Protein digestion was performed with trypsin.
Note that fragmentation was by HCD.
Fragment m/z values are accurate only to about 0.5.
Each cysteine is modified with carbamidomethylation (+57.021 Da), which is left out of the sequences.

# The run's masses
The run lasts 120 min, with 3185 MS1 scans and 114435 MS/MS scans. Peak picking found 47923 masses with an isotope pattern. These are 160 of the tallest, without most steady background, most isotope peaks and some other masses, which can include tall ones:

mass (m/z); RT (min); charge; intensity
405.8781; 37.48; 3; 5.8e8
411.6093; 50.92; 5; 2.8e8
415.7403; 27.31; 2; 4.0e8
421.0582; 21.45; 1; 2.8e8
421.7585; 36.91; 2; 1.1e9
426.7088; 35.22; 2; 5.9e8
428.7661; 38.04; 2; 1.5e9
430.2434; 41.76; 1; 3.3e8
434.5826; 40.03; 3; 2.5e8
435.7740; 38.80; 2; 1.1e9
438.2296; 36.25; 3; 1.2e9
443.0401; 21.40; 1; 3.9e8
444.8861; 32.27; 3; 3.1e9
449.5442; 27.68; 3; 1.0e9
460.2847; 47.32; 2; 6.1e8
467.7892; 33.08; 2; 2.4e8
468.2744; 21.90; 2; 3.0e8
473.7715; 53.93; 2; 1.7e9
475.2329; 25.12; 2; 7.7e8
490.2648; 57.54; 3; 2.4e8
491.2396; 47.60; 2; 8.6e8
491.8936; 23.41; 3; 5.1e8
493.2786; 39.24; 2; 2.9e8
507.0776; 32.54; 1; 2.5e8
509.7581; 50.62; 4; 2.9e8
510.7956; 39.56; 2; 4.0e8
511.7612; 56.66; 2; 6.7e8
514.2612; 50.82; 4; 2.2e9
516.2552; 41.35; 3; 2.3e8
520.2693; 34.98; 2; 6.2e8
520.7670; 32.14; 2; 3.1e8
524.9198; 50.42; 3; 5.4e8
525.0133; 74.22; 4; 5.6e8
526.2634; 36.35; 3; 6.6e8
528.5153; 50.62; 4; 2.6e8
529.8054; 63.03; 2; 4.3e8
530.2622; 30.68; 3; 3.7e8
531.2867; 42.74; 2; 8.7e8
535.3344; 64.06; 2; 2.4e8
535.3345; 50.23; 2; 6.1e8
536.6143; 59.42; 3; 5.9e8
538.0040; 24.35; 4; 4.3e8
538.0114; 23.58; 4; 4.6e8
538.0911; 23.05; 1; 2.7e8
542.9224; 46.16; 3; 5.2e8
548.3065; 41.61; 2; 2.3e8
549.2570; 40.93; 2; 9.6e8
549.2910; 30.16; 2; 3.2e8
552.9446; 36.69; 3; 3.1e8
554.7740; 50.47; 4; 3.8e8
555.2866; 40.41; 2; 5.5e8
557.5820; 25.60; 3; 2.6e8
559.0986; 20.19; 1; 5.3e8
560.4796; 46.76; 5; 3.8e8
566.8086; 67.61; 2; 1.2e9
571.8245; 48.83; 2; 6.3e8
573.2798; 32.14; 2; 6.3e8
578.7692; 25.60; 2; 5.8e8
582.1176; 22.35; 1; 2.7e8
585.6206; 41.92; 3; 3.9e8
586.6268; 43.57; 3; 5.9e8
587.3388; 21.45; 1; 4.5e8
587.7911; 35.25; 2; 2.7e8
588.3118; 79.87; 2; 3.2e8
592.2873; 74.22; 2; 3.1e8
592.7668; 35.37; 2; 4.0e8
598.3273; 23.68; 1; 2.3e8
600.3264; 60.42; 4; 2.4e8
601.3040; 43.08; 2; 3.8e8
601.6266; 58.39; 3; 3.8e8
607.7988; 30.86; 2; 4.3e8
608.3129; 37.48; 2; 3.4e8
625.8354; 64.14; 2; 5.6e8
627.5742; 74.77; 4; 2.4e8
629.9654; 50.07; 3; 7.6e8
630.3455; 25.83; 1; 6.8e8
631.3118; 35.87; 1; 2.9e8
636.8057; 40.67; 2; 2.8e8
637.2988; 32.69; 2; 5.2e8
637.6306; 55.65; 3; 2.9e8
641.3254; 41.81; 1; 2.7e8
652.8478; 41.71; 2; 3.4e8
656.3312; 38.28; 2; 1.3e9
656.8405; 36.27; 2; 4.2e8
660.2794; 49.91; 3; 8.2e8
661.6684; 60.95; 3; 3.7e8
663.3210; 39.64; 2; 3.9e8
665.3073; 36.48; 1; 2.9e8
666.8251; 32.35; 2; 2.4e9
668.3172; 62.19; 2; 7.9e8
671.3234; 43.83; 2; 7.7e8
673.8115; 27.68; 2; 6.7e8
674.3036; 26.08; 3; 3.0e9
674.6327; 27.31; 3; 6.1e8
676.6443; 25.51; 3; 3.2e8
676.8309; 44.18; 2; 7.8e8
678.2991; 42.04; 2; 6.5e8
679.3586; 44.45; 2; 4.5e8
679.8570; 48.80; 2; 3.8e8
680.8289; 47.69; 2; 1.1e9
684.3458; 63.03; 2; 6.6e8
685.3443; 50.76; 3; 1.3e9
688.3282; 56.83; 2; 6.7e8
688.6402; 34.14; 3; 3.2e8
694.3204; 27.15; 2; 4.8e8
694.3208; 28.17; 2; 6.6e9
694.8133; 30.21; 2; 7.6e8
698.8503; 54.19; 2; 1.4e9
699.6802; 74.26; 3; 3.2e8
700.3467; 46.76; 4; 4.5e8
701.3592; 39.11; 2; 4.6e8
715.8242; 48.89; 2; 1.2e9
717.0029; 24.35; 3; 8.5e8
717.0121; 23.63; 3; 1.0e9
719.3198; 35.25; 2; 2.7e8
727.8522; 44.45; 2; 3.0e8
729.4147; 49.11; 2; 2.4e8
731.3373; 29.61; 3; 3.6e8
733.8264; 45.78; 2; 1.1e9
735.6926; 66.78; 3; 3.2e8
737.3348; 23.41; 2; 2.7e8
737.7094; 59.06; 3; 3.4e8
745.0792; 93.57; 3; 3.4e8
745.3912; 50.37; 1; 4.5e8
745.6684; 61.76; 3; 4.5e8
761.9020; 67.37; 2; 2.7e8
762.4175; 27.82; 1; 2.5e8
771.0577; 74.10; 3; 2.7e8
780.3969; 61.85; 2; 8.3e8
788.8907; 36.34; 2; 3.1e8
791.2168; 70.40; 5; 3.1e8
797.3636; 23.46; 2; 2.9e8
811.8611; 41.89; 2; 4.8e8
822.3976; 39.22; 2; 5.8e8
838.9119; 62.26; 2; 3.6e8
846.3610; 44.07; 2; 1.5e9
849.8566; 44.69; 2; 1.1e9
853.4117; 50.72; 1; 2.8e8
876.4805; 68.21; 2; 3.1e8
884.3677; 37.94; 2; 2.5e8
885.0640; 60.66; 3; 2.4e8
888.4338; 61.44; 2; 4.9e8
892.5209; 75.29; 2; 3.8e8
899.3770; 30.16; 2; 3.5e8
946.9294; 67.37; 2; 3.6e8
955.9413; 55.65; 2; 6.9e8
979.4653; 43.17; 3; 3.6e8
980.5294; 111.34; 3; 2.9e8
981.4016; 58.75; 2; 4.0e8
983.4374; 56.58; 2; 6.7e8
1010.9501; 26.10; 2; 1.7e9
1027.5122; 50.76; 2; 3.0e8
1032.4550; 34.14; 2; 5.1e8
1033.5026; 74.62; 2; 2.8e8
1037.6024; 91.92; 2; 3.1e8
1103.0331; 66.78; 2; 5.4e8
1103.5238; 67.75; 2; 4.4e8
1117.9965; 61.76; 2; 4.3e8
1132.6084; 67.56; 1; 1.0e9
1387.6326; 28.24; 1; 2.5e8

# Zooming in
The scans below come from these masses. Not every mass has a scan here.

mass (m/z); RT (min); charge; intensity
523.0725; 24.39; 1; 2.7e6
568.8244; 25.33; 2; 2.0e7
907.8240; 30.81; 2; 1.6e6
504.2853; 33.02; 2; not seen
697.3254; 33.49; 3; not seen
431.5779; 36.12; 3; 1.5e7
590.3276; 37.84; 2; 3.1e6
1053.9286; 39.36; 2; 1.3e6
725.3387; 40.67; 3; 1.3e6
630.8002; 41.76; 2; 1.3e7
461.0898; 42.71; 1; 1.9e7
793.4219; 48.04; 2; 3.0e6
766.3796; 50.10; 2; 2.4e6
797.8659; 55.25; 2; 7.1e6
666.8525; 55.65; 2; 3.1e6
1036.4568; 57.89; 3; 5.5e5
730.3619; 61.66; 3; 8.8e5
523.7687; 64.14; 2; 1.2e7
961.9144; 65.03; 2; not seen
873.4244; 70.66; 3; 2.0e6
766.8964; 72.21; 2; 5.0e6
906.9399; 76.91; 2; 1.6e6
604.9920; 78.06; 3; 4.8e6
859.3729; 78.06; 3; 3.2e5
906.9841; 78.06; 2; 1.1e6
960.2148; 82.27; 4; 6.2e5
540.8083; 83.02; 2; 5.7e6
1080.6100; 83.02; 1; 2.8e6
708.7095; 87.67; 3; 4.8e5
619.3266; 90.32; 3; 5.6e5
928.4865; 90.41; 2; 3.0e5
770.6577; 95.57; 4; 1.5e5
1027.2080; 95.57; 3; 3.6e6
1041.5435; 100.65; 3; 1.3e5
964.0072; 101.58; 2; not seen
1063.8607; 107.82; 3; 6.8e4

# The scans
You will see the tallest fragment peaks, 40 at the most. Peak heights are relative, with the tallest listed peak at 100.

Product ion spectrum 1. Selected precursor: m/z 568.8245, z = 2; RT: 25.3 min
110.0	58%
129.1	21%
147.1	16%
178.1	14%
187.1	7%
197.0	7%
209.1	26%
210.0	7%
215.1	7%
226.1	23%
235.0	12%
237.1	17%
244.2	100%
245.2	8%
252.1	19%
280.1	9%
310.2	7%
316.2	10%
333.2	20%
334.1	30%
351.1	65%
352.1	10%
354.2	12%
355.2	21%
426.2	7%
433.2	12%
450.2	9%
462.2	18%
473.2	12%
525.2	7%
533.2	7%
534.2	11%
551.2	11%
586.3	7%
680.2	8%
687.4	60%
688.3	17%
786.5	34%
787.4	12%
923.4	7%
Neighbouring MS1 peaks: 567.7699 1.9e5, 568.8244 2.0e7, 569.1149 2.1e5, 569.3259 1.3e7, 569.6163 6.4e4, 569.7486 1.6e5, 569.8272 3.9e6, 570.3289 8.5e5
Peak annotations: 244.2 -> y2; 351.1 -> b3; 687.4 -> y6; 110.0 -> imm. H; 786.5 -> y7; 334.1 -> b3-NH3; 226.1 -> y2-H2O; 355.2 -> y3-NH3; 129.1 -> y1-H2O; 333.2 -> b3-H2O; 462.2 -> y8^2; 688.3 -> y6+i; 147.1 -> y1; 787.4 -> y7+i; 473.2 -> y4; 433.2 -> b4-NH3; 354.2 -> y3-H2O; 551.2 -> b5; 534.2 -> b5-NH3; 352.1 -> b3+i; 450.2 -> b4; 533.2 -> b5-H2O; 923.4 -> y8; 586.3 -> y5; 197.0 -> b2-NH3
Shortlist: {"VNHVTLTQPK": "very strong"}

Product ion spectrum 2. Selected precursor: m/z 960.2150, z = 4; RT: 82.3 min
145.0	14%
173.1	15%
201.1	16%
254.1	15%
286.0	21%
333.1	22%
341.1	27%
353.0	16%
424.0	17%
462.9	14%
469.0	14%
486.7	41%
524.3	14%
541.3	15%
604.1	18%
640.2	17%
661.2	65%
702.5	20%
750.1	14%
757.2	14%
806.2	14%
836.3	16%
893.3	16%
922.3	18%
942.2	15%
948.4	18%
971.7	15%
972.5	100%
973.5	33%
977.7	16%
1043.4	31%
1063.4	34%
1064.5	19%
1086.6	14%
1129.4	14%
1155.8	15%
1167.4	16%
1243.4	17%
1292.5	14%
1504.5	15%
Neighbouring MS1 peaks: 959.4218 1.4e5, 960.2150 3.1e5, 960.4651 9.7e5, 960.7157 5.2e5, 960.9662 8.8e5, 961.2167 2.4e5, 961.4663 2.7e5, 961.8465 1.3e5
Peak annotations: none
Shortlist: no confident match

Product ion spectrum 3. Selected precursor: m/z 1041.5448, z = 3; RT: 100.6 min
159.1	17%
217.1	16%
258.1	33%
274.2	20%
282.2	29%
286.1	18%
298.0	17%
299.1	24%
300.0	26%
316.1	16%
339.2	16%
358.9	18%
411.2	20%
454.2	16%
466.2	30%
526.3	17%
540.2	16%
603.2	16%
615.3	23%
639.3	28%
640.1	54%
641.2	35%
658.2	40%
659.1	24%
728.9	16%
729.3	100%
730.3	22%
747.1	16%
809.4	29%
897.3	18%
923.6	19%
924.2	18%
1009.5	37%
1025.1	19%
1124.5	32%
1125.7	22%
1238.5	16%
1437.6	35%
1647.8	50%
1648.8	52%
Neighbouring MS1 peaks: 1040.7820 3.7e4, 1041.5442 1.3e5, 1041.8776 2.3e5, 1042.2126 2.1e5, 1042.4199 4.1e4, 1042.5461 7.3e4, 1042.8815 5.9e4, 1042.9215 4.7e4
Peak annotations: 729.3 -> b7-H2O; 1648.8 -> y15+i; 1647.8 -> y15; 658.2 -> b6-H2O; 1009.5 -> y9; 1437.6 -> y13; 258.1 -> b2; 1124.5 -> y10; 466.2 -> y4; 809.4 -> y7; 730.3 -> b7-H2O+i; 1125.7 -> y10+i; 1025.1 -> y18^2; 286.1 -> y3-NH3; 159.1 -> imm. W
Shortlist: {"[Carbamyl]-DVTDTTALITWSKPLAEIDSIELTYGVK": "very weak"}

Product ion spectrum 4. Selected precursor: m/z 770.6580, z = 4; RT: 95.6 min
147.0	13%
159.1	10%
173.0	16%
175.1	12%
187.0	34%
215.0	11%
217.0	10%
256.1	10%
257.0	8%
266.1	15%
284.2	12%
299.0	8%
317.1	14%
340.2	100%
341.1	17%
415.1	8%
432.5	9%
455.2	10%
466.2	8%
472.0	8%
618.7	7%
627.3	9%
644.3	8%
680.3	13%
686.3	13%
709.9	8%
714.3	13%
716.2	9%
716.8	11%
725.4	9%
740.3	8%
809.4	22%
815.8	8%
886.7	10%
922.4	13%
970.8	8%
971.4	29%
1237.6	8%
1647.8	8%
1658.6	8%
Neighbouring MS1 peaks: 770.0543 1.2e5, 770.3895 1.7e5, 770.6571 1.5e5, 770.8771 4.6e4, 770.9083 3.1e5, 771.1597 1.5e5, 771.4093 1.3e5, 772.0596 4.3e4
Peak annotations: 187.0 -> a2; 809.4 -> y7; 317.1 -> b6^2; 686.3 -> b7-H2O; 680.3 -> y6; 922.4 -> y8 or b17^2; 147.0 -> y1; 284.2 -> y5^2; 716.8 -> b13^2; 215.0 -> b2; 159.1 -> imm. W; 1237.6 -> y11; 299.0 -> b3-NH3; 466.2 -> y4; 1647.8 -> y15
Shortlist: {"DVTDTTALITWSKPLAEIDSIELTYGVK": "strong"}

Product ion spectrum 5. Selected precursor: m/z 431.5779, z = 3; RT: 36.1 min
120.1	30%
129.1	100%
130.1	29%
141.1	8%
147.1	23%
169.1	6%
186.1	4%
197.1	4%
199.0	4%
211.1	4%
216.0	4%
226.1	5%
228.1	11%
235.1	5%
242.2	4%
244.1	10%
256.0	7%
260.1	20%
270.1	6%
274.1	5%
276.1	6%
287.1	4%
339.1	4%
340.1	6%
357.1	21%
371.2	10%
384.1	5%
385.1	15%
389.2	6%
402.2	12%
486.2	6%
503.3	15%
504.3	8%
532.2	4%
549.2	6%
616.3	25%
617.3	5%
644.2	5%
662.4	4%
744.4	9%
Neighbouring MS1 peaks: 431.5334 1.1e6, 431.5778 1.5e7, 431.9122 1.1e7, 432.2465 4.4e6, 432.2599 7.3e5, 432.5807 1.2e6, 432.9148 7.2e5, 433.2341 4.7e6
Peak annotations: 129.1 -> y1-H2O; 120.1 -> imm. F; 616.3 -> y5; 147.1 -> y1; 260.1 -> y2; 503.3 -> y4; 385.1 -> b4-NH3; 402.2 -> b4; 371.2 -> y3-H2O; 744.4 -> y6; 549.2 -> b5; 486.2 -> y4-NH3; 169.1 -> b2-NH3; 389.2 -> y3; 270.1 -> b3-NH3; 384.1 -> b4-H2O; 617.3 -> y5+i; 242.2 -> y2-H2O; 186.1 -> b2; 532.2 -> b5-NH3; 339.1 -> b6^2; 287.1 -> b3
Shortlist: {"KGTDFKLNELK": "very strong"}

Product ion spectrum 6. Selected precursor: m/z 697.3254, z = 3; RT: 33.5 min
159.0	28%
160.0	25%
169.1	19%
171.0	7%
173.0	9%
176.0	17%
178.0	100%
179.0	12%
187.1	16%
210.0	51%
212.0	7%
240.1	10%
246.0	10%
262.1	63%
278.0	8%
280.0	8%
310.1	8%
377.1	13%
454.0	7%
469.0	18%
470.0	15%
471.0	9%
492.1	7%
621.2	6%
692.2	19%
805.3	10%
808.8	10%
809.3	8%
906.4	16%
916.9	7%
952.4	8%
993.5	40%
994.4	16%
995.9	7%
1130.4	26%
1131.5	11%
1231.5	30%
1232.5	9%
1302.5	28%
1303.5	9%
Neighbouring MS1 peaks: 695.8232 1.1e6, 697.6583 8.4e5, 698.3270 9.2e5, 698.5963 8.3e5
Peak annotations: 262.1 -> y2; 993.5 -> y9; 1231.5 -> y11; 1302.5 -> y12; 159.0 -> a2; 1130.4 -> y10; 169.1 -> b2-H2O; 692.2 -> y6; 994.4 -> y9+i; 906.4 -> y8; 187.1 -> b2; 377.1 -> y3; 1131.5 -> y10+i; 240.1 -> b3-H2O; 808.8 -> y15^2; 805.3 -> y7; 1303.5 -> y12+i; 1232.5 -> y11+i; 173.0 -> b4^2; 952.4 -> y18^2; 995.9 -> y19^2; 916.9 -> y17^2; 492.1 -> y4; 621.2 -> y5
Shortlist: {"VSASENSLATHSTLAEDDSR": "very strong"}

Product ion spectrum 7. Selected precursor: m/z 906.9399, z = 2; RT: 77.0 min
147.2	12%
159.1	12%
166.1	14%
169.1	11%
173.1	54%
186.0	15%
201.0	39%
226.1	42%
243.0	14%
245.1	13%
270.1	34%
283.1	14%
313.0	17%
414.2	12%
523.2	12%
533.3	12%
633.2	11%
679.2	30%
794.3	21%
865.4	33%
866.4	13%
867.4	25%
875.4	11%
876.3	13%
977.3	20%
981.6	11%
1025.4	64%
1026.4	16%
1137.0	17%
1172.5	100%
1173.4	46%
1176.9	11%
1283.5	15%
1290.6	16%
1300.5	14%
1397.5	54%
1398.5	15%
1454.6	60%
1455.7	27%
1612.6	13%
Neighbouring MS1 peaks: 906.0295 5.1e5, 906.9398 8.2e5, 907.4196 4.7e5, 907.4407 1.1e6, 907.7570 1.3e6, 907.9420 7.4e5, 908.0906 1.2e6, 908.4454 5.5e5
Peak annotations: 1172.5 -> y9; 1025.4 -> y8; 1454.6 -> y12; 1397.5 -> y11; 173.1 -> a2; 1173.4 -> y9+i; 201.0 -> b2; 270.1 -> b3-H2O; 865.4 -> y7; 679.2 -> y5; 1455.7 -> y12+i; 794.3 -> y6; 1026.4 -> y8+i; 1290.6 -> b12; 1398.5 -> y11+i; 1283.5 -> y10-NH3; 1300.5 -> y10; 166.1 -> y1; 1612.6 -> y14; 866.4 -> y7+i; 523.2 -> y4
Shortlist: {"SLSAGPQFCADRPFLF": "very strong"}

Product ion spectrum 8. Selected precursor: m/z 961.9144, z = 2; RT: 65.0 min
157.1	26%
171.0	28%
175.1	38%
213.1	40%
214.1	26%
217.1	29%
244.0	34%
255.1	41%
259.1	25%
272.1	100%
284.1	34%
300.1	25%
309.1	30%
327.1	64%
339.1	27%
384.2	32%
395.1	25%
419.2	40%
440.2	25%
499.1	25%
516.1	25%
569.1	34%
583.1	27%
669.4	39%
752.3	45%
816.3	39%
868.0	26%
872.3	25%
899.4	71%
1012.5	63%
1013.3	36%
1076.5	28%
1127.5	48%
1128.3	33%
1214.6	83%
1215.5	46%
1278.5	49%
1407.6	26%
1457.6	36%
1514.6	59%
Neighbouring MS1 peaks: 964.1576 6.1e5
Peak annotations: 272.1 -> y2; 327.1 -> b3-H2O; 1278.5 -> y10; 419.2 -> y3; 669.4 -> y5; 816.3 -> y6; 175.1 -> y1; 384.2 -> b4-H2O; 217.1 -> b2; 1076.5 -> y8; 157.1 -> y1-H2O; 1407.6 -> y11; 499.1 -> b5-NH3; 516.1 -> b5
Shortlist: {"ESQGNESDLFM[Oxidation]SYFPR": "very strong"}

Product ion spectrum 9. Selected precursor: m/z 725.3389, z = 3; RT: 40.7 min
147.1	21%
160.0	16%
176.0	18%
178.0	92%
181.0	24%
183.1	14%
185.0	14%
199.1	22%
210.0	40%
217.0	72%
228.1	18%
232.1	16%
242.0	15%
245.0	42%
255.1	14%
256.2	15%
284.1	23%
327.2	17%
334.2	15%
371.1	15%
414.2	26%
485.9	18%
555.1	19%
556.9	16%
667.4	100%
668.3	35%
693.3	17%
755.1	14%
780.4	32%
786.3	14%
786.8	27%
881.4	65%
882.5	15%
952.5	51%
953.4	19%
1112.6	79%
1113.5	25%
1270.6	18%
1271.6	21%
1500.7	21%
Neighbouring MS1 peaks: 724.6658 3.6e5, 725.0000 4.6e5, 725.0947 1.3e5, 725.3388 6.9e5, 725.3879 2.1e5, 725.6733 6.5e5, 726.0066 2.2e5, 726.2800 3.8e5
Peak annotations: 667.4 -> y6; 1112.6 -> y10; 217.0 -> a2; 881.4 -> y8; 952.5 -> y9; 245.0 -> b2; 668.3 -> y6+i; 780.4 -> y7; 786.8 -> y15^2; 414.2 -> y4; 1113.5 -> y10+i; 1500.7 -> y14; 147.1 -> y1; 953.4 -> y9+i; 1270.6 -> y12; 693.3 -> y13^2; 556.9 -> y10^2; 334.2 -> y6^2; 882.5 -> y8+i
Shortlist: {"DEDGSVADDSACATLPRPVAK": "very strong"}

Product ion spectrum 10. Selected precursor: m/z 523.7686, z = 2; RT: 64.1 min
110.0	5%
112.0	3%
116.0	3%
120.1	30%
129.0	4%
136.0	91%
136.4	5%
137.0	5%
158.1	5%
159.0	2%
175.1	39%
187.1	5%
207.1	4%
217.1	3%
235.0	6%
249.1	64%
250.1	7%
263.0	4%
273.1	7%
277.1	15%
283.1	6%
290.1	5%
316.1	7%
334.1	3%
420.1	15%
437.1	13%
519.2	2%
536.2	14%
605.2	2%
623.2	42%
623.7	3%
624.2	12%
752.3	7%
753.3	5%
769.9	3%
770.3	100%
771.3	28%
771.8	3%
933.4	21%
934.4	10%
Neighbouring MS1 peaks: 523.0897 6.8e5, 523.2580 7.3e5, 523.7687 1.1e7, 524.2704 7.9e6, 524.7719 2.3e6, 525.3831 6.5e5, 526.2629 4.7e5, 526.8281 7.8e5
Peak annotations: 770.3 -> y6; 136.0 -> imm. Y; 249.1 -> a2; 623.2 -> y5; 175.1 -> y1; 120.1 -> imm. F; 771.3 -> y6+i; 933.4 -> y7; 420.1 -> y3-NH3; 277.1 -> b2; 536.2 -> y4; 437.1 -> y3; 934.4 -> y7+i; 273.1 -> y2-NH3; 752.3 -> y6-H2O; 158.1 -> y1-NH3; 290.1 -> y2; 519.2 -> y4-NH3; 605.2 -> y5-H2O
Shortlist: {"LYFSVFDR": "very strong"}

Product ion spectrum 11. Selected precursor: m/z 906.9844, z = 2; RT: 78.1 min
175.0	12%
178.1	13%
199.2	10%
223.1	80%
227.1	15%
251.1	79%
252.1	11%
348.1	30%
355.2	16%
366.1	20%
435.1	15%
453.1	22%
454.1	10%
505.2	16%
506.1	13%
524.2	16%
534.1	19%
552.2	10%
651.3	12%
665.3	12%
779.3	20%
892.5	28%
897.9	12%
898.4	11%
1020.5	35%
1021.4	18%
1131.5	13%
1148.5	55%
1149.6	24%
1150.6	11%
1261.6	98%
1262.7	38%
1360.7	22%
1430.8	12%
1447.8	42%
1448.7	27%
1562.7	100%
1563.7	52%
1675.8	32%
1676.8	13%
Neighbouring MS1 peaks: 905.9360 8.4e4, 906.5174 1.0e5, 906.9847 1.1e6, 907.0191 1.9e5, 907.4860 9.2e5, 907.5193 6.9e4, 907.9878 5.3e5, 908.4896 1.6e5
Peak annotations: 1562.7 -> y13; 1261.6 -> y10; 223.1 -> a2; 251.1 -> b2; 1148.5 -> y9; 1563.7 -> y13+i; 1447.8 -> y12; 1262.7 -> y10+i; 1020.5 -> y8; 1675.8 -> y14; 348.1 -> b3-H2O; 892.5 -> y7; 1448.7 -> y12+i; 1149.6 -> y9+i; 453.1 -> b4; 1360.7 -> y11; 366.1 -> b3; 779.3 -> y6; 534.1 -> b5-H2O; 1021.4 -> y8+i; 524.2 -> a5; 435.1 -> b4-H2O; 1676.8 -> y14+i; 1131.5 -> y9-NH3; 897.9 -> prec-H2O^2; 175.0 -> y1; 665.3 -> b6; 651.3 -> y5; 552.2 -> b5
Shortlist: {"HLDSVLQQLQTEVFR": "very strong"}

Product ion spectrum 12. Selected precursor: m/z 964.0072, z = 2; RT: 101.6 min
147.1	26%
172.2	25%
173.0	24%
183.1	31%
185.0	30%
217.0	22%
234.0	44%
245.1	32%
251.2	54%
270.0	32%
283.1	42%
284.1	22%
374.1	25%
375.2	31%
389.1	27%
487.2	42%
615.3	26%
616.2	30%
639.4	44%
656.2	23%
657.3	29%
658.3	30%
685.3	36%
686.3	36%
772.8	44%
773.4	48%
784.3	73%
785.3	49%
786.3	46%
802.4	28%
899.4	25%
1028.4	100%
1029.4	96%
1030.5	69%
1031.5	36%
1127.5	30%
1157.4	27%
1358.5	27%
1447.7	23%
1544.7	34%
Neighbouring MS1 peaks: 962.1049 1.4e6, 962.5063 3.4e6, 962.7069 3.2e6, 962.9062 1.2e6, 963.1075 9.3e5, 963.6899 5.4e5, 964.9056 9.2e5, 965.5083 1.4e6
Peak annotations: 773.4 -> y14^2; 234.0 -> y2; 1544.7 -> y14; 270.0 -> b2; 147.1 -> y1; 1447.7 -> y13; 217.0 -> y2-NH3
Shortlist: {"[Carbamyl]-EPLPPLSEDFLLDALSK": "weak"}

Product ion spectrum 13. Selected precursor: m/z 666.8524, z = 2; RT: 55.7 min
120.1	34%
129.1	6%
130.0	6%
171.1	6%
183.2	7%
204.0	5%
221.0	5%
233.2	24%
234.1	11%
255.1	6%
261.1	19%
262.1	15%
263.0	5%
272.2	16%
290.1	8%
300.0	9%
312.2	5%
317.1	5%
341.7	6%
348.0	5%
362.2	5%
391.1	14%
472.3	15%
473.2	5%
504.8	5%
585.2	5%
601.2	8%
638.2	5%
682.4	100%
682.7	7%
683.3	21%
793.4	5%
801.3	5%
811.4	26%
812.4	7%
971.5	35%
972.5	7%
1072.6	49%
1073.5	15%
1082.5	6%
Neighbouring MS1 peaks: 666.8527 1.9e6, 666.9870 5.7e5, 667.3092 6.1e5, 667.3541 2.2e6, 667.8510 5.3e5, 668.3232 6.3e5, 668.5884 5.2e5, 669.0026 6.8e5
Peak annotations: 682.4 -> y6; 1072.6 -> y9; 971.5 -> y8; 120.1 -> imm. F; 811.4 -> y7; 233.2 -> a2; 261.1 -> b2; 272.2 -> y2; 1073.5 -> y9+i; 472.3 -> y4; 601.2 -> y10-H2O^2; 812.4 -> y7+i; 972.5 -> y8+i; 341.7 -> y6^2; 255.1 -> y2-NH3; 793.4 -> y7-H2O; 585.2 -> y5; 473.2 -> y4+i; 362.2 -> b3
Shortlist: {"LFTCEPITVPR": "very strong"}

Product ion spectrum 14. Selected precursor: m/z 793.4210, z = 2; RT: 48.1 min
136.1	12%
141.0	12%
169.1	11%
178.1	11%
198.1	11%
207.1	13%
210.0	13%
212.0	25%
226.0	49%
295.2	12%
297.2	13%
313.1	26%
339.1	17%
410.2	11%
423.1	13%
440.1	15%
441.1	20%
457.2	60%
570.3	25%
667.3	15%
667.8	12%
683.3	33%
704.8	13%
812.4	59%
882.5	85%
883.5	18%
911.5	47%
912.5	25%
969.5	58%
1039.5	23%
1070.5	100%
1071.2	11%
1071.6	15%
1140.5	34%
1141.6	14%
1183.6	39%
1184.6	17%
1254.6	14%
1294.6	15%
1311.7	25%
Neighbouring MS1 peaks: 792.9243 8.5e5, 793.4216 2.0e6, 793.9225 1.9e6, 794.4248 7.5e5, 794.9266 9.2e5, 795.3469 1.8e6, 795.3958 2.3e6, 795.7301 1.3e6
Peak annotations: 457.2 -> y4; 812.4 -> y7; 911.5 -> y8; 1140.5 -> y10; 683.3 -> y6; 570.3 -> y5; 912.5 -> y8+i; 1039.5 -> y9; 440.1 -> y4-NH3; 1141.6 -> y10+i; 1254.6 -> y11; 207.1 -> a2
Shortlist: {"YAPNTQVEILPQGR": "very strong"}

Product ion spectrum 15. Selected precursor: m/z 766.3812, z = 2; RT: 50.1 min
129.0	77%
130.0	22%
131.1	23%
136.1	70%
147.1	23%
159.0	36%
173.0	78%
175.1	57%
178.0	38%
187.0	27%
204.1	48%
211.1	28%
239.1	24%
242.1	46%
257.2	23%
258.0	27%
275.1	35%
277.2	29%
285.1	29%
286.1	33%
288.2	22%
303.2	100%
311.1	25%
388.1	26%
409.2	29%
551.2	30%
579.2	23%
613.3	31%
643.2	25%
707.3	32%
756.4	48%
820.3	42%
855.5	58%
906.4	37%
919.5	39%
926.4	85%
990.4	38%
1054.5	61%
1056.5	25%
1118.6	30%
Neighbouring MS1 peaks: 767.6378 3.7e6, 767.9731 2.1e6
Peak annotations: 303.2 -> y2; 173.0 -> b1; 175.1 -> y1; 820.3 -> y6; 919.5 -> y7; 990.4 -> y8; 286.1 -> b2; 707.3 -> y5; 613.3 -> b5; 1118.6 -> y9; 285.1 -> y2-H2O; 258.0 -> a2; 579.2 -> y4
Shortlist: {"[Carbamyl]-ELQQAVLQM[Oxidation]EQR": "strong"}

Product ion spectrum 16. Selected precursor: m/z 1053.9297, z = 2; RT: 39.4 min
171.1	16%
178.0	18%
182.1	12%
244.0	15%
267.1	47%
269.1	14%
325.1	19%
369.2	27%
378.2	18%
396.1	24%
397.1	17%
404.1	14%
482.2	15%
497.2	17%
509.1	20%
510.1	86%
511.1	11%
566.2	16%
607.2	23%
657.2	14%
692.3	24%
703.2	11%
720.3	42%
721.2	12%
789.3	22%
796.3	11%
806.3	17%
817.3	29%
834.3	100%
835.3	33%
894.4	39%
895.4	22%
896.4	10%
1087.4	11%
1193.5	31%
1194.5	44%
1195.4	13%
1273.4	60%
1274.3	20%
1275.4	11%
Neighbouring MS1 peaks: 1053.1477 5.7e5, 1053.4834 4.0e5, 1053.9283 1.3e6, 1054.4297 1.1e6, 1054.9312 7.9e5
Peak annotations: 834.3 -> b7; 510.1 -> b4; 1273.4 -> y11; 267.1 -> b2; 720.3 -> b6; 835.3 -> b7+i; 817.3 -> b7-NH3; 692.3 -> a6; 396.1 -> b3; 607.2 -> b5; 1274.3 -> y11+i; 378.2 -> b3-H2O; 806.3 -> a7; 482.2 -> a4; 269.1 -> y2; 182.1 -> y1; 721.2 -> b6+i; 1087.4 -> b10; 511.1 -> b4+i; 703.2 -> b6-NH3
Shortlist: {"HEENPINPGVDQCCTSSY": "very strong"}

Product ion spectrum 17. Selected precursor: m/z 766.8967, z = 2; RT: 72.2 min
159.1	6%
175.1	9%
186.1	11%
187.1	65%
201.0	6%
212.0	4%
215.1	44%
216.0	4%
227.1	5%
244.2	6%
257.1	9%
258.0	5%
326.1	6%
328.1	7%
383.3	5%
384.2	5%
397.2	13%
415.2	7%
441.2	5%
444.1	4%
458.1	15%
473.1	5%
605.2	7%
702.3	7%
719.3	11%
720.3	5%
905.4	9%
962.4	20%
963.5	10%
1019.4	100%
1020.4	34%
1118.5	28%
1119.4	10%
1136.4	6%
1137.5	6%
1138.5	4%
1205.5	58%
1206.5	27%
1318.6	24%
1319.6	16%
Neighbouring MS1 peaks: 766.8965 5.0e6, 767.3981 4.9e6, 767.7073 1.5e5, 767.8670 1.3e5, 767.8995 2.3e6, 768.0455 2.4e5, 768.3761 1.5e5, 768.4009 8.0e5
Peak annotations: 1019.4 -> y9; 187.1 -> a2; 1205.5 -> y11; 215.1 -> b2; 1020.4 -> y9+i; 1118.5 -> y10; 1206.5 -> y11+i; 1318.6 -> y12; 962.4 -> y8; 1319.6 -> y12+i; 458.1 -> y4; 397.2 -> b4-H2O; 719.3 -> y6; 1119.4 -> y10+i; 963.5 -> y8+i; 905.4 -> y7; 175.1 -> y1; 328.1 -> b3; 605.2 -> y5; 415.2 -> b4; 702.3 -> y6-NH3; 159.1 -> imm. W; 720.3 -> y6+i; 384.2 -> y3-NH3; 441.2 -> y4-NH3; 383.3 -> y3-H2O
Shortlist: {"TLLSVGGWNFGPER": "very strong"}

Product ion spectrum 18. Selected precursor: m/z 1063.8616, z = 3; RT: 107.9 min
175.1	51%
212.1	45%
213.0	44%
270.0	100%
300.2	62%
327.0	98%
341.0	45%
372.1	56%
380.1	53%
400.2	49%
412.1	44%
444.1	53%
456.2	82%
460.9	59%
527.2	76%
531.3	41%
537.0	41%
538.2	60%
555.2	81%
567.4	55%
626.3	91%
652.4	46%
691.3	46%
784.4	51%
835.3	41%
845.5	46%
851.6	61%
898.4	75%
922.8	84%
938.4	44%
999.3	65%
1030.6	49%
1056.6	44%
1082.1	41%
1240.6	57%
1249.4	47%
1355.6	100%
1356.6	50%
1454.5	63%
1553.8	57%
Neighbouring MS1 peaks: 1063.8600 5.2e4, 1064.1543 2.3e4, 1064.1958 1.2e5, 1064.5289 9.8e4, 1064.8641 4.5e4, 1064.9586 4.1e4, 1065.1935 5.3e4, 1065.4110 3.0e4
Peak annotations: 270.0 -> b2; 1355.6 -> y12; 456.2 -> b4; 527.2 -> b5; 898.4 -> b8; 999.3 -> y9; 1454.5 -> y13; 1240.6 -> y11; 1553.8 -> y14; 1356.6 -> y12+i; 691.3 -> y5; 341.0 -> b3
Shortlist: {"[Carbamyl]-LIADAWNAIPDNLDAVVDLQGGGHSYFFK": "weak"}

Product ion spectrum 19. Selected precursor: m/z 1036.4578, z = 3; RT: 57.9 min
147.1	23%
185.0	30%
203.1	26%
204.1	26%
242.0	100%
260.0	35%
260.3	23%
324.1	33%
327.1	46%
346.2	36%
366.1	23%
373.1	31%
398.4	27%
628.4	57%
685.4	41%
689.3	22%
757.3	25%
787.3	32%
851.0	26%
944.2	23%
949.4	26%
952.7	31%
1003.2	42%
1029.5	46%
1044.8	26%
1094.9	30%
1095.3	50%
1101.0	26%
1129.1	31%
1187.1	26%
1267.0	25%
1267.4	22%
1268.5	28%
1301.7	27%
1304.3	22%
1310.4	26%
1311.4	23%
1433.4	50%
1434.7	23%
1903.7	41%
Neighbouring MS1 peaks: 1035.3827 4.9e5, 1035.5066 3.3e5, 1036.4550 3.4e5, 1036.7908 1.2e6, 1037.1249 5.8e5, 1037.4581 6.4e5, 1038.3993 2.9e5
Peak annotations: 242.0 -> b3-H2O or y2-H2O; 628.4 -> y6; 1433.4 -> y14; 1095.3 -> y21^2; 1029.5 -> y11; 685.4 -> y7; 1903.7 -> y18; 952.7 -> y18^2; 373.1 -> y3 or b4; 185.0 -> b2-H2O; 1301.7 -> y25-H2O^2; 1310.4 -> y25^2; 203.1 -> b2; 1267.0 -> y24^2; 260.3 -> y2; 147.1 -> y1
Shortlist: {"DSGIDSPSCSVVGEHFCEDSGEAGPGTIIK": "strong"}

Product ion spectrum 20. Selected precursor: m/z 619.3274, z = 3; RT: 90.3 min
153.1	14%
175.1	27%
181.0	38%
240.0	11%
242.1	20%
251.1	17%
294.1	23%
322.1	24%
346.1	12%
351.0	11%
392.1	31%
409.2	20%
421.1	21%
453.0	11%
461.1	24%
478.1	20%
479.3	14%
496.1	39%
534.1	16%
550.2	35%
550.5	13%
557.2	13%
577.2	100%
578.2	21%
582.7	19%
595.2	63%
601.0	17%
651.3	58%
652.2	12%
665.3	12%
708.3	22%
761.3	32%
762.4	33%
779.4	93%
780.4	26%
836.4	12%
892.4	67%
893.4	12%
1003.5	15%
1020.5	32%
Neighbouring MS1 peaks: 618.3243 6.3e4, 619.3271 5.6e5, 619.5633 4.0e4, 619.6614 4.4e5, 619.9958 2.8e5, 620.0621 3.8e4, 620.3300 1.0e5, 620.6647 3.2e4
Compared with scan 11, this peptide measures about 43.01 Da heavier. The peaks in common include that scan's y1, y5, y6, y7 and y8. Shifted by that mass: that scan's b2 to 294.1, b3 to 409.2, b4 to 496.1, b5 to 595.2, b6 to 708.3.
Peak annotations: 577.2 -> b5-H2O; 779.4 -> y6; 892.4 -> y7; 595.2 -> b5; 651.3 -> y5; 496.1 -> b4; 181.0 -> b1; 550.2 -> y4; 761.3 -> y6-H2O; 1020.5 -> y8; 175.1 -> y1; 780.4 -> y6+i; 322.1 -> y2; 294.1 -> b2; 708.3 -> b6; 421.1 -> y3; 578.2 -> b5-H2O+i; 478.1 -> b4-H2O; 409.2 -> b3; 153.1 -> a1; 836.4 -> b7; 893.4 -> y7+i; 652.2 -> y5+i
Shortlist: {"[Carbamyl]-HLDSVLQQLQTEVFR": "strong"}

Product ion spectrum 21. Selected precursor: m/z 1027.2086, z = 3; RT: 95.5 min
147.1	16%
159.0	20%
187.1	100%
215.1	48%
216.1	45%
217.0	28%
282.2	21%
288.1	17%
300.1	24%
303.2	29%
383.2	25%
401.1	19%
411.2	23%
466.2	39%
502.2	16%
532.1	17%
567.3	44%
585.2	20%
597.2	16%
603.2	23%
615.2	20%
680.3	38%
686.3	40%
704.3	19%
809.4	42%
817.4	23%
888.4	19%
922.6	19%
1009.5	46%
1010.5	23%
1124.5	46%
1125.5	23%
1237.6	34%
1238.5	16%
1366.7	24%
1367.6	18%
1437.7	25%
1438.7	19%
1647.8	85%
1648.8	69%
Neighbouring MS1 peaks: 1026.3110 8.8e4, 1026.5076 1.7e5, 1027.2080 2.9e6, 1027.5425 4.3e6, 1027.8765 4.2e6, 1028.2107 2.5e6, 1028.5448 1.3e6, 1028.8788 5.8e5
The same neutral mass as scan 4, in a different charge state and at about the same time. The peaks in common include scan 4's b2, y1, y4, y6, y7, y11 and y15.
Peak annotations: 187.1 -> a2; 1647.8 -> y15; 1648.8 -> y15+i; 215.1 -> b2; 1009.5 -> y9; 1124.5 -> y10; 567.3 -> y5; 809.4 -> y7; 686.3 -> b7-H2O; 466.2 -> y4; 680.3 -> y6; 1237.6 -> y11; 303.2 -> y3; 1437.7 -> y13; 1366.7 -> y12; 1010.5 -> y9+i; 817.4 -> b8; 1125.5 -> y10+i; 159.0 -> imm. W; 615.2 -> b6-H2O; 888.4 -> y16^2; 922.6 -> y8; 1438.7 -> y13+i; 704.3 -> b7; 1367.6 -> y12+i; 532.1 -> b5; 288.1 -> a3; 1238.5 -> y11+i; 147.1 -> y1
Shortlist: {"DVTDTTALITWSKPLAEIDSIELTYGVK": "very strong"}

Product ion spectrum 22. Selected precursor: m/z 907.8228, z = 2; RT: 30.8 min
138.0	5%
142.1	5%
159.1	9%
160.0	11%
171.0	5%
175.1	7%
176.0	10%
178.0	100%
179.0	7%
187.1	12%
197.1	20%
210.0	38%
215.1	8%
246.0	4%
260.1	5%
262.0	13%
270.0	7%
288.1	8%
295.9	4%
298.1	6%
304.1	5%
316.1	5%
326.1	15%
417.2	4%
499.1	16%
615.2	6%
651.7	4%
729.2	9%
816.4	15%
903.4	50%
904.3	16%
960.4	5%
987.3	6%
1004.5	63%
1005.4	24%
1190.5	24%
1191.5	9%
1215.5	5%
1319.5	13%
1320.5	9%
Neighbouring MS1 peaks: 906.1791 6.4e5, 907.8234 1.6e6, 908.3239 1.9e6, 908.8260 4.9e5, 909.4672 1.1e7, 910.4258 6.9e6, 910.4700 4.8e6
Peak annotations: none
Shortlist: not identified

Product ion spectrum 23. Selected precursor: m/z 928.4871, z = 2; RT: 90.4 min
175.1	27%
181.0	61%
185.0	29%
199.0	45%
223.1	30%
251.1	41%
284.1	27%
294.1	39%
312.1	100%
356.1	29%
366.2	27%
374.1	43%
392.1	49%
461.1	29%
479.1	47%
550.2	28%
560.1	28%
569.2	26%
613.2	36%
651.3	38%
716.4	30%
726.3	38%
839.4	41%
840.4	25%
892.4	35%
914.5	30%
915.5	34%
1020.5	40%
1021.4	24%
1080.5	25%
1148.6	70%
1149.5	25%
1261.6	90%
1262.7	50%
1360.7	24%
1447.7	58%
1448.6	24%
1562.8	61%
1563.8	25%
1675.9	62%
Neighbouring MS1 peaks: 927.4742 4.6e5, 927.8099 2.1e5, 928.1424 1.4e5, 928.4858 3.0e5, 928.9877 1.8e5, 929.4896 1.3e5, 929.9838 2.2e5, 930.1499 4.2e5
Same neutral mass as scan 20, at another charge and at about the same time. Shared peaks include scan 20's b1, b2, y1, y4, y5, y7 and y8.
Peak annotations: 1261.6 -> y10; 1148.6 -> y9; 1675.9 -> y14; 1562.8 -> y13; 181.0 -> b1; 1447.7 -> y12; 1262.7 -> y10+i; 1020.5 -> y8; 294.1 -> b2; 651.3 -> y5; 892.4 -> y7; 550.2 -> y4; 175.1 -> y1; 1149.5 -> y9+i; 1563.8 -> y13+i; 1448.6 -> y12+i; 1360.7 -> y11; 1021.4 -> y8+i
Shortlist: {"[Carbamyl]-HLDSVLQQLQTEVFR": "strong"}

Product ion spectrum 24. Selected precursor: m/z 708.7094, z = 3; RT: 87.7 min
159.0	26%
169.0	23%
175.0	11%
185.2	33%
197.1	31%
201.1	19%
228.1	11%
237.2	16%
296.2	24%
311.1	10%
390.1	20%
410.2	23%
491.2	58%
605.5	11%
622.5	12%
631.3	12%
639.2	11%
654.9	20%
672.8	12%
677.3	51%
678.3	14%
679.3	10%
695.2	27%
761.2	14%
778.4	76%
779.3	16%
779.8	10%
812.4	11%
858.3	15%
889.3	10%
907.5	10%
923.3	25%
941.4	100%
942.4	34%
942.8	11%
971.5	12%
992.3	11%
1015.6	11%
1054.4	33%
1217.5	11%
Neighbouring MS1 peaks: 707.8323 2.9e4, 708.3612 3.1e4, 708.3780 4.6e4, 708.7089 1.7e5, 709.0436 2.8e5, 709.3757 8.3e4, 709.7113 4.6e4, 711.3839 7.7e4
Peak annotations: 941.4 -> y7; 778.4 -> y6; 491.2 -> y4; 677.3 -> y5; 942.4 -> y7+i; 185.2 -> a2; 1054.4 -> y8; 695.2 -> y11^2; 159.0 -> imm. W; 923.3 -> y7-H2O; 390.1 -> y3; 779.3 -> y6+i; 858.3 -> y14^2; 678.3 -> y5+i; 761.2 -> y6-NH3; 175.0 -> y1; 1217.5 -> y9; 907.5 -> b9
Shortlist: {"VLPVVNIDGYIYTWTTNR": "very strong"}

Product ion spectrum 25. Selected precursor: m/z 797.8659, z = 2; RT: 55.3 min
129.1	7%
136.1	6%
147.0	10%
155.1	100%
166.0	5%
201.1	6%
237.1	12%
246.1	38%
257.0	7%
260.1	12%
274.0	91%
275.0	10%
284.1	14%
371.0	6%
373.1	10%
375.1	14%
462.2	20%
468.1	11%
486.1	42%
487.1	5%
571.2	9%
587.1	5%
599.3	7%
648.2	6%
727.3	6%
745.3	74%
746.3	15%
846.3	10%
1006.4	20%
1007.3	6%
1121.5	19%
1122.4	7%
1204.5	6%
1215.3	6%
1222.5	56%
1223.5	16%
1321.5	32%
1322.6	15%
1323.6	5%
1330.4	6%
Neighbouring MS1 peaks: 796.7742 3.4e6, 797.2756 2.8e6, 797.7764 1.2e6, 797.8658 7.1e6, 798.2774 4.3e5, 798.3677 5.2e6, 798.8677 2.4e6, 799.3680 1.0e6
Peak annotations: 274.0 -> b2; 745.3 -> y6; 1222.5 -> y10; 246.1 -> a2; 1321.5 -> y11; 462.2 -> y4; 1006.4 -> y8; 1121.5 -> y9; 1223.5 -> y10+i; 1322.6 -> y11+i; 746.3 -> y6+i; 375.1 -> y3; 260.1 -> y2; 147.0 -> y1; 373.1 -> b3; 846.3 -> y7; 571.2 -> b5-H2O; 257.0 -> b2-NH3; 1122.4 -> y9+i; 129.1 -> y1-H2O; 1007.3 -> y8+i; 1204.5 -> y10-H2O; 727.3 -> y6-H2O; 648.2 -> y5
Shortlist: {"[Carbamyl]-VMVTDCTPWSDIK": "moderate"}

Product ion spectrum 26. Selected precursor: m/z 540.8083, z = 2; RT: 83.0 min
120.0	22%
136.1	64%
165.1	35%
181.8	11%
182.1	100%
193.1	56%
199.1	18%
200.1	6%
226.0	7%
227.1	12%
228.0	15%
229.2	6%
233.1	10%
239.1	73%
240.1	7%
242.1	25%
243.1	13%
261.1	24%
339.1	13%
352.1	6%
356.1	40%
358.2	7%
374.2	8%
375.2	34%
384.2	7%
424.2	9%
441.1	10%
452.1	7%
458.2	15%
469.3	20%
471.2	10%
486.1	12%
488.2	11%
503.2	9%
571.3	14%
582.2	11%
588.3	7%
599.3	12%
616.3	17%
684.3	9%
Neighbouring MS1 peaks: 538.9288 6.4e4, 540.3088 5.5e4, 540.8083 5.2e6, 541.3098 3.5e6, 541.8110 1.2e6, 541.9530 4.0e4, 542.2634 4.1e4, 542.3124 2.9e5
Peak annotations: 182.1 -> y1; 239.1 -> y2; 136.1 -> imm. Y; 356.1 -> b3; 242.1 -> b2; 120.0 -> imm. F; 469.3 -> b4; 616.3 -> b5; 339.1 -> b3-NH3; 599.3 -> b5-NH3; 588.3 -> a5; 452.1 -> b4-NH3; 352.1 -> y3
Shortlist: {"LQNLFLIGY": "very strong"}

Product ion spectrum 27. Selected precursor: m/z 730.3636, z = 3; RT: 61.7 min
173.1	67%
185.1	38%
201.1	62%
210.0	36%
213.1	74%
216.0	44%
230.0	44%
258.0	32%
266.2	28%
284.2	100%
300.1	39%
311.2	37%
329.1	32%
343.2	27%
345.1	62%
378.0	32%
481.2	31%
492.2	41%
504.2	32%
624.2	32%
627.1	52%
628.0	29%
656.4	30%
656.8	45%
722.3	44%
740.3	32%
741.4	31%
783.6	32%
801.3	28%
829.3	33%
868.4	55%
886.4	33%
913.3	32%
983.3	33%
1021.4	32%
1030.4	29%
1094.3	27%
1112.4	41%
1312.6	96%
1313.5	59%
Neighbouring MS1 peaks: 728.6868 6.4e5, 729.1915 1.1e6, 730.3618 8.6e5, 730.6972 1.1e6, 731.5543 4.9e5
Peak annotations: 284.2 -> b3; 213.1 -> b2; 868.4 -> b17^2; 185.1 -> a2; 266.2 -> b3-H2O
Shortlist: {"DPAQRNQGTTPKGSPSICFK": "weak"}

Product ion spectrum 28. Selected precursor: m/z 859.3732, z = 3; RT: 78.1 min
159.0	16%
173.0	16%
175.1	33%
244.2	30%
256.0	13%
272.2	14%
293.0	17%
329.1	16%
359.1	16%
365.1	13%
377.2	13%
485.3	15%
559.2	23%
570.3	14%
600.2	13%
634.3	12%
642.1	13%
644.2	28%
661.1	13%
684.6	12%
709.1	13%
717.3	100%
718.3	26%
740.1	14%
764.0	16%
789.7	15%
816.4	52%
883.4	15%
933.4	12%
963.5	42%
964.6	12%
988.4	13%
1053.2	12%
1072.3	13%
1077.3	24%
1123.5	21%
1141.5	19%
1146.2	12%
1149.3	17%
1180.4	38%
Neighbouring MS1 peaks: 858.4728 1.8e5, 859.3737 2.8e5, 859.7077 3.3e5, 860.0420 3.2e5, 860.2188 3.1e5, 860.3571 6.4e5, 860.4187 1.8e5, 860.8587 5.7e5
Peak annotations: 717.3 -> y7; 816.4 -> y8; 963.5 -> y9; 1180.4 -> y11; 175.1 -> y1; 644.2 -> b6-H2O; 718.3 -> y7+i; 559.2 -> y5; 1123.5 -> y10; 359.1 -> y3; 365.1 -> b3; 964.6 -> y9+i
Shortlist: {"CFGPSICCGDELGCFVGTAEALR": "strong"}

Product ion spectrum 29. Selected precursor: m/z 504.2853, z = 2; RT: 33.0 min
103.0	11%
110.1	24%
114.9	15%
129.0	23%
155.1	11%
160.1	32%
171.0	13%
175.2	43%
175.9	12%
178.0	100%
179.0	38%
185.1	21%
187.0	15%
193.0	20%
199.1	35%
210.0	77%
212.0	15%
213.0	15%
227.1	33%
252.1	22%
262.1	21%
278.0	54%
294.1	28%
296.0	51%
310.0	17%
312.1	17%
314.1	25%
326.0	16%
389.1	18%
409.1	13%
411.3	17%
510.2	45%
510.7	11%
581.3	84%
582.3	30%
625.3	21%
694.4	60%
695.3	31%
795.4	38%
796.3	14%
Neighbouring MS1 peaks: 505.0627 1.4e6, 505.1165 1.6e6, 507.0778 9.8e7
Peak annotations: 581.3 -> y5; 694.4 -> y6; 296.0 -> b3-H2O; 510.2 -> y4; 175.2 -> y1; 795.4 -> y7; 695.3 -> y6+i; 582.3 -> y5+i; 294.1 -> y2-H2O; 314.1 -> b3; 110.1 -> imm. H; 185.1 -> a2; 312.1 -> y2; 411.3 -> y3; 213.0 -> b2; 796.3 -> y7+i; 409.1 -> b4-H2O
Shortlist: {"DPTLAVVHR": "very strong"}

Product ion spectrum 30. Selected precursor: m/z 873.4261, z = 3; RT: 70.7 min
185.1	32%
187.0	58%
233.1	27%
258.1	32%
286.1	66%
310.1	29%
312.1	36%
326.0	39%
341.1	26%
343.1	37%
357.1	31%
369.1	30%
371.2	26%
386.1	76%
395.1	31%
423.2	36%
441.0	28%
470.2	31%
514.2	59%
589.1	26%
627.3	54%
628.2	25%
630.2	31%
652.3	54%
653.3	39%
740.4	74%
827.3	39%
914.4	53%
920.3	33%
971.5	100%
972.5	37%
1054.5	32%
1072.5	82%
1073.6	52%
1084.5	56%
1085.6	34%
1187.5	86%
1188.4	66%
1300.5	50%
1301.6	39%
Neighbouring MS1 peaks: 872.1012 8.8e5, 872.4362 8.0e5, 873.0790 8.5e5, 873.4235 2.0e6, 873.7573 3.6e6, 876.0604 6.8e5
Peak annotations: 971.5 -> y10; 1187.5 -> y12; 1072.5 -> y11; 386.1 -> y4; 740.4 -> y7; 286.1 -> b3; 1188.4 -> y12+i; 514.2 -> y5; 187.0 -> b2; 627.3 -> y6; 914.4 -> y9; 1073.6 -> y11+i; 1300.5 -> y13 or b13-H2O; 827.3 -> y8; 972.5 -> y10+i; 258.1 -> a3; 630.2 -> b6; 470.2 -> b5; 371.2 -> a4 or y7^2; 628.2 -> y6+i
Shortlist: {"GEVIACADGCTALLDTGSSLIQGPGR": "very strong"}

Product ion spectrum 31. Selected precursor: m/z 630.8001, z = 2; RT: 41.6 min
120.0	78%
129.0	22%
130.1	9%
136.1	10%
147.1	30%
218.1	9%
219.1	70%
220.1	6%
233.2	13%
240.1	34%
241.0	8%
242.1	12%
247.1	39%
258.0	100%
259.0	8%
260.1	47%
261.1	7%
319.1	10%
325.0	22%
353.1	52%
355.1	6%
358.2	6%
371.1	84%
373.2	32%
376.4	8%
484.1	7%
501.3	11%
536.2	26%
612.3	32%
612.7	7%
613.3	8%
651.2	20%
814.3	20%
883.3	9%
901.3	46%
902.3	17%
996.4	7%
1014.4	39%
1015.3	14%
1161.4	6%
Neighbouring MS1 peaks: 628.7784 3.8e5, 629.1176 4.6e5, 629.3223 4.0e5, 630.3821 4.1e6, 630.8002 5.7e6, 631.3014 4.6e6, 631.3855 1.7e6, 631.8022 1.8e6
Peak annotations: 120.0 -> imm. F; 219.1 -> a2; 901.3 -> y8; 1014.4 -> y9; 247.1 -> b2; 147.1 -> y1; 536.2 -> y5; 129.0 -> y1-H2O; 651.2 -> y6; 814.3 -> y7; 902.3 -> y8+i; 1015.3 -> y9+i; 319.1 -> y3; 136.1 -> imm. Y; 218.1 -> y2; 883.3 -> y8-H2O; 996.4 -> y9-H2O; 358.2 -> y4-H2O; 1161.4 -> y10
Shortlist: {"VFLSYDCGTAK": "very strong"}

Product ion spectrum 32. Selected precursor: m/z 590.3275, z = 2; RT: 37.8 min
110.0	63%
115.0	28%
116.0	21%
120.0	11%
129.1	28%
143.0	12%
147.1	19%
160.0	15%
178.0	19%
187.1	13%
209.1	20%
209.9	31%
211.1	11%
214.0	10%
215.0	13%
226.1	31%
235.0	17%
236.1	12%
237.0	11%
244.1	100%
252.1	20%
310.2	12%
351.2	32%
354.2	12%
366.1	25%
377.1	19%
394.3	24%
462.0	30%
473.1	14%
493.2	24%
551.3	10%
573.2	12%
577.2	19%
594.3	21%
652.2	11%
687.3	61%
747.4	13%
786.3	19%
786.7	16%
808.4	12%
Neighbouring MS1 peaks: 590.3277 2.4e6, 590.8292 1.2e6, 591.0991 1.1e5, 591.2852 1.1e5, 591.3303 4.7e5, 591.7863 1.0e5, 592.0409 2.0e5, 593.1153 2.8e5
Against scan 1, the neutral mass is about 43.01 Da heavier. Recurring here: scan 1's y1, y2, y4, y6, y7 and y8^2. Moved by the same mass: scan 1's b4 to 493.2, b5 to 594.3.
Peak annotations: 244.1 -> y2; 110.0 -> imm. H; 687.3 -> y6; 226.1 -> y2-H2O; 462.0 -> y8^2; 129.1 -> y1-H2O; 115.0 -> a1; 366.1 -> a3; 493.2 -> b4; 594.3 -> b5; 577.2 -> b5-NH3; 786.3 -> y7; 377.1 -> b3-NH3; 147.1 -> y1; 473.1 -> y4; 808.4 -> b7; 354.2 -> y3-H2O; 143.0 -> b1
Shortlist: {"[Carbamyl]-VNHVTLTQPK": "moderate"}

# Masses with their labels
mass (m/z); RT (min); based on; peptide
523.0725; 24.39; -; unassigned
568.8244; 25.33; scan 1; VNHVTLTQPK
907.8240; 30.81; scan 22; unassigned
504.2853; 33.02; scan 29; DPTLAVVHR
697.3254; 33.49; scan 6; VSASENSLATHSTLAEDDSR
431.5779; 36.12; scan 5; KGTDFKLNELK
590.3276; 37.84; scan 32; [Carbamyl]-VNHVTLTQPK (uncertain)
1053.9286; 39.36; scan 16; HEENPINPGVDQCCTSSY
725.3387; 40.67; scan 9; DEDGSVADDSACATLPRPVAK
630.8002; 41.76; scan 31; VFLSYDCGTAK
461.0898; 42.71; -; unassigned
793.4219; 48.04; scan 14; YAPNTQVEILPQGR
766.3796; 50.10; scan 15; [Carbamyl]-ELQQAVLQM[Oxidation]EQR
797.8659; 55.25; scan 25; [Carbamyl]-VMVTDCTPWSDIK (uncertain)
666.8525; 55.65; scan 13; LFTCEPITVPR
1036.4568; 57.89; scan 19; DSGIDSPSCSVVGEHFCEDSGEAGPGTIIK
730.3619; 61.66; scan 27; DPAQRNQGTTPKGSPSICFK (uncertain)
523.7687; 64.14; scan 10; LYFSVFDR
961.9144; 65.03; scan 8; ESQGNESDLFM[Oxidation]SYFPR
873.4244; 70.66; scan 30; GEVIACADGCTALLDTGSSLIQGPGR
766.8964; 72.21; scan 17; TLLSVGGWNFGPER
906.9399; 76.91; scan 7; SLSAGPQFCADRPFLF
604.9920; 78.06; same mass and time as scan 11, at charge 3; HLDSVLQQLQTEVFR
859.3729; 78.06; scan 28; CFGPSICCGDELGCFVGTAEALR
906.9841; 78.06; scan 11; HLDSVLQQLQTEVFR
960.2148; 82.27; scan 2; unassigned
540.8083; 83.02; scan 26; LQNLFLIGY
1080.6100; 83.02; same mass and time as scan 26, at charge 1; LQNLFLIGY
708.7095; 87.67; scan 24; VLPVVNIDGYIYTWTTNR
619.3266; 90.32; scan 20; [Carbamyl]-HLDSVLQQLQTEVFR
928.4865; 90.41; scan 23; [Carbamyl]-HLDSVLQQLQTEVFR
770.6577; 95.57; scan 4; DVTDTTALITWSKPLAEIDSIELTYGVK
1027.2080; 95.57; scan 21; DVTDTTALITWSKPLAEIDSIELTYGVK
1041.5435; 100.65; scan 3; [Carbamyl]-DVTDTTALITWSKPLAEIDSIELTYGVK (only a guess)
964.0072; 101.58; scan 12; [Carbamyl]-EPLPPLSEDFLLDALSK (only a guess)
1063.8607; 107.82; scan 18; [Carbamyl]-LIADAWNAIPDNLDAVVDLQGGGHSYFFK (only a guess)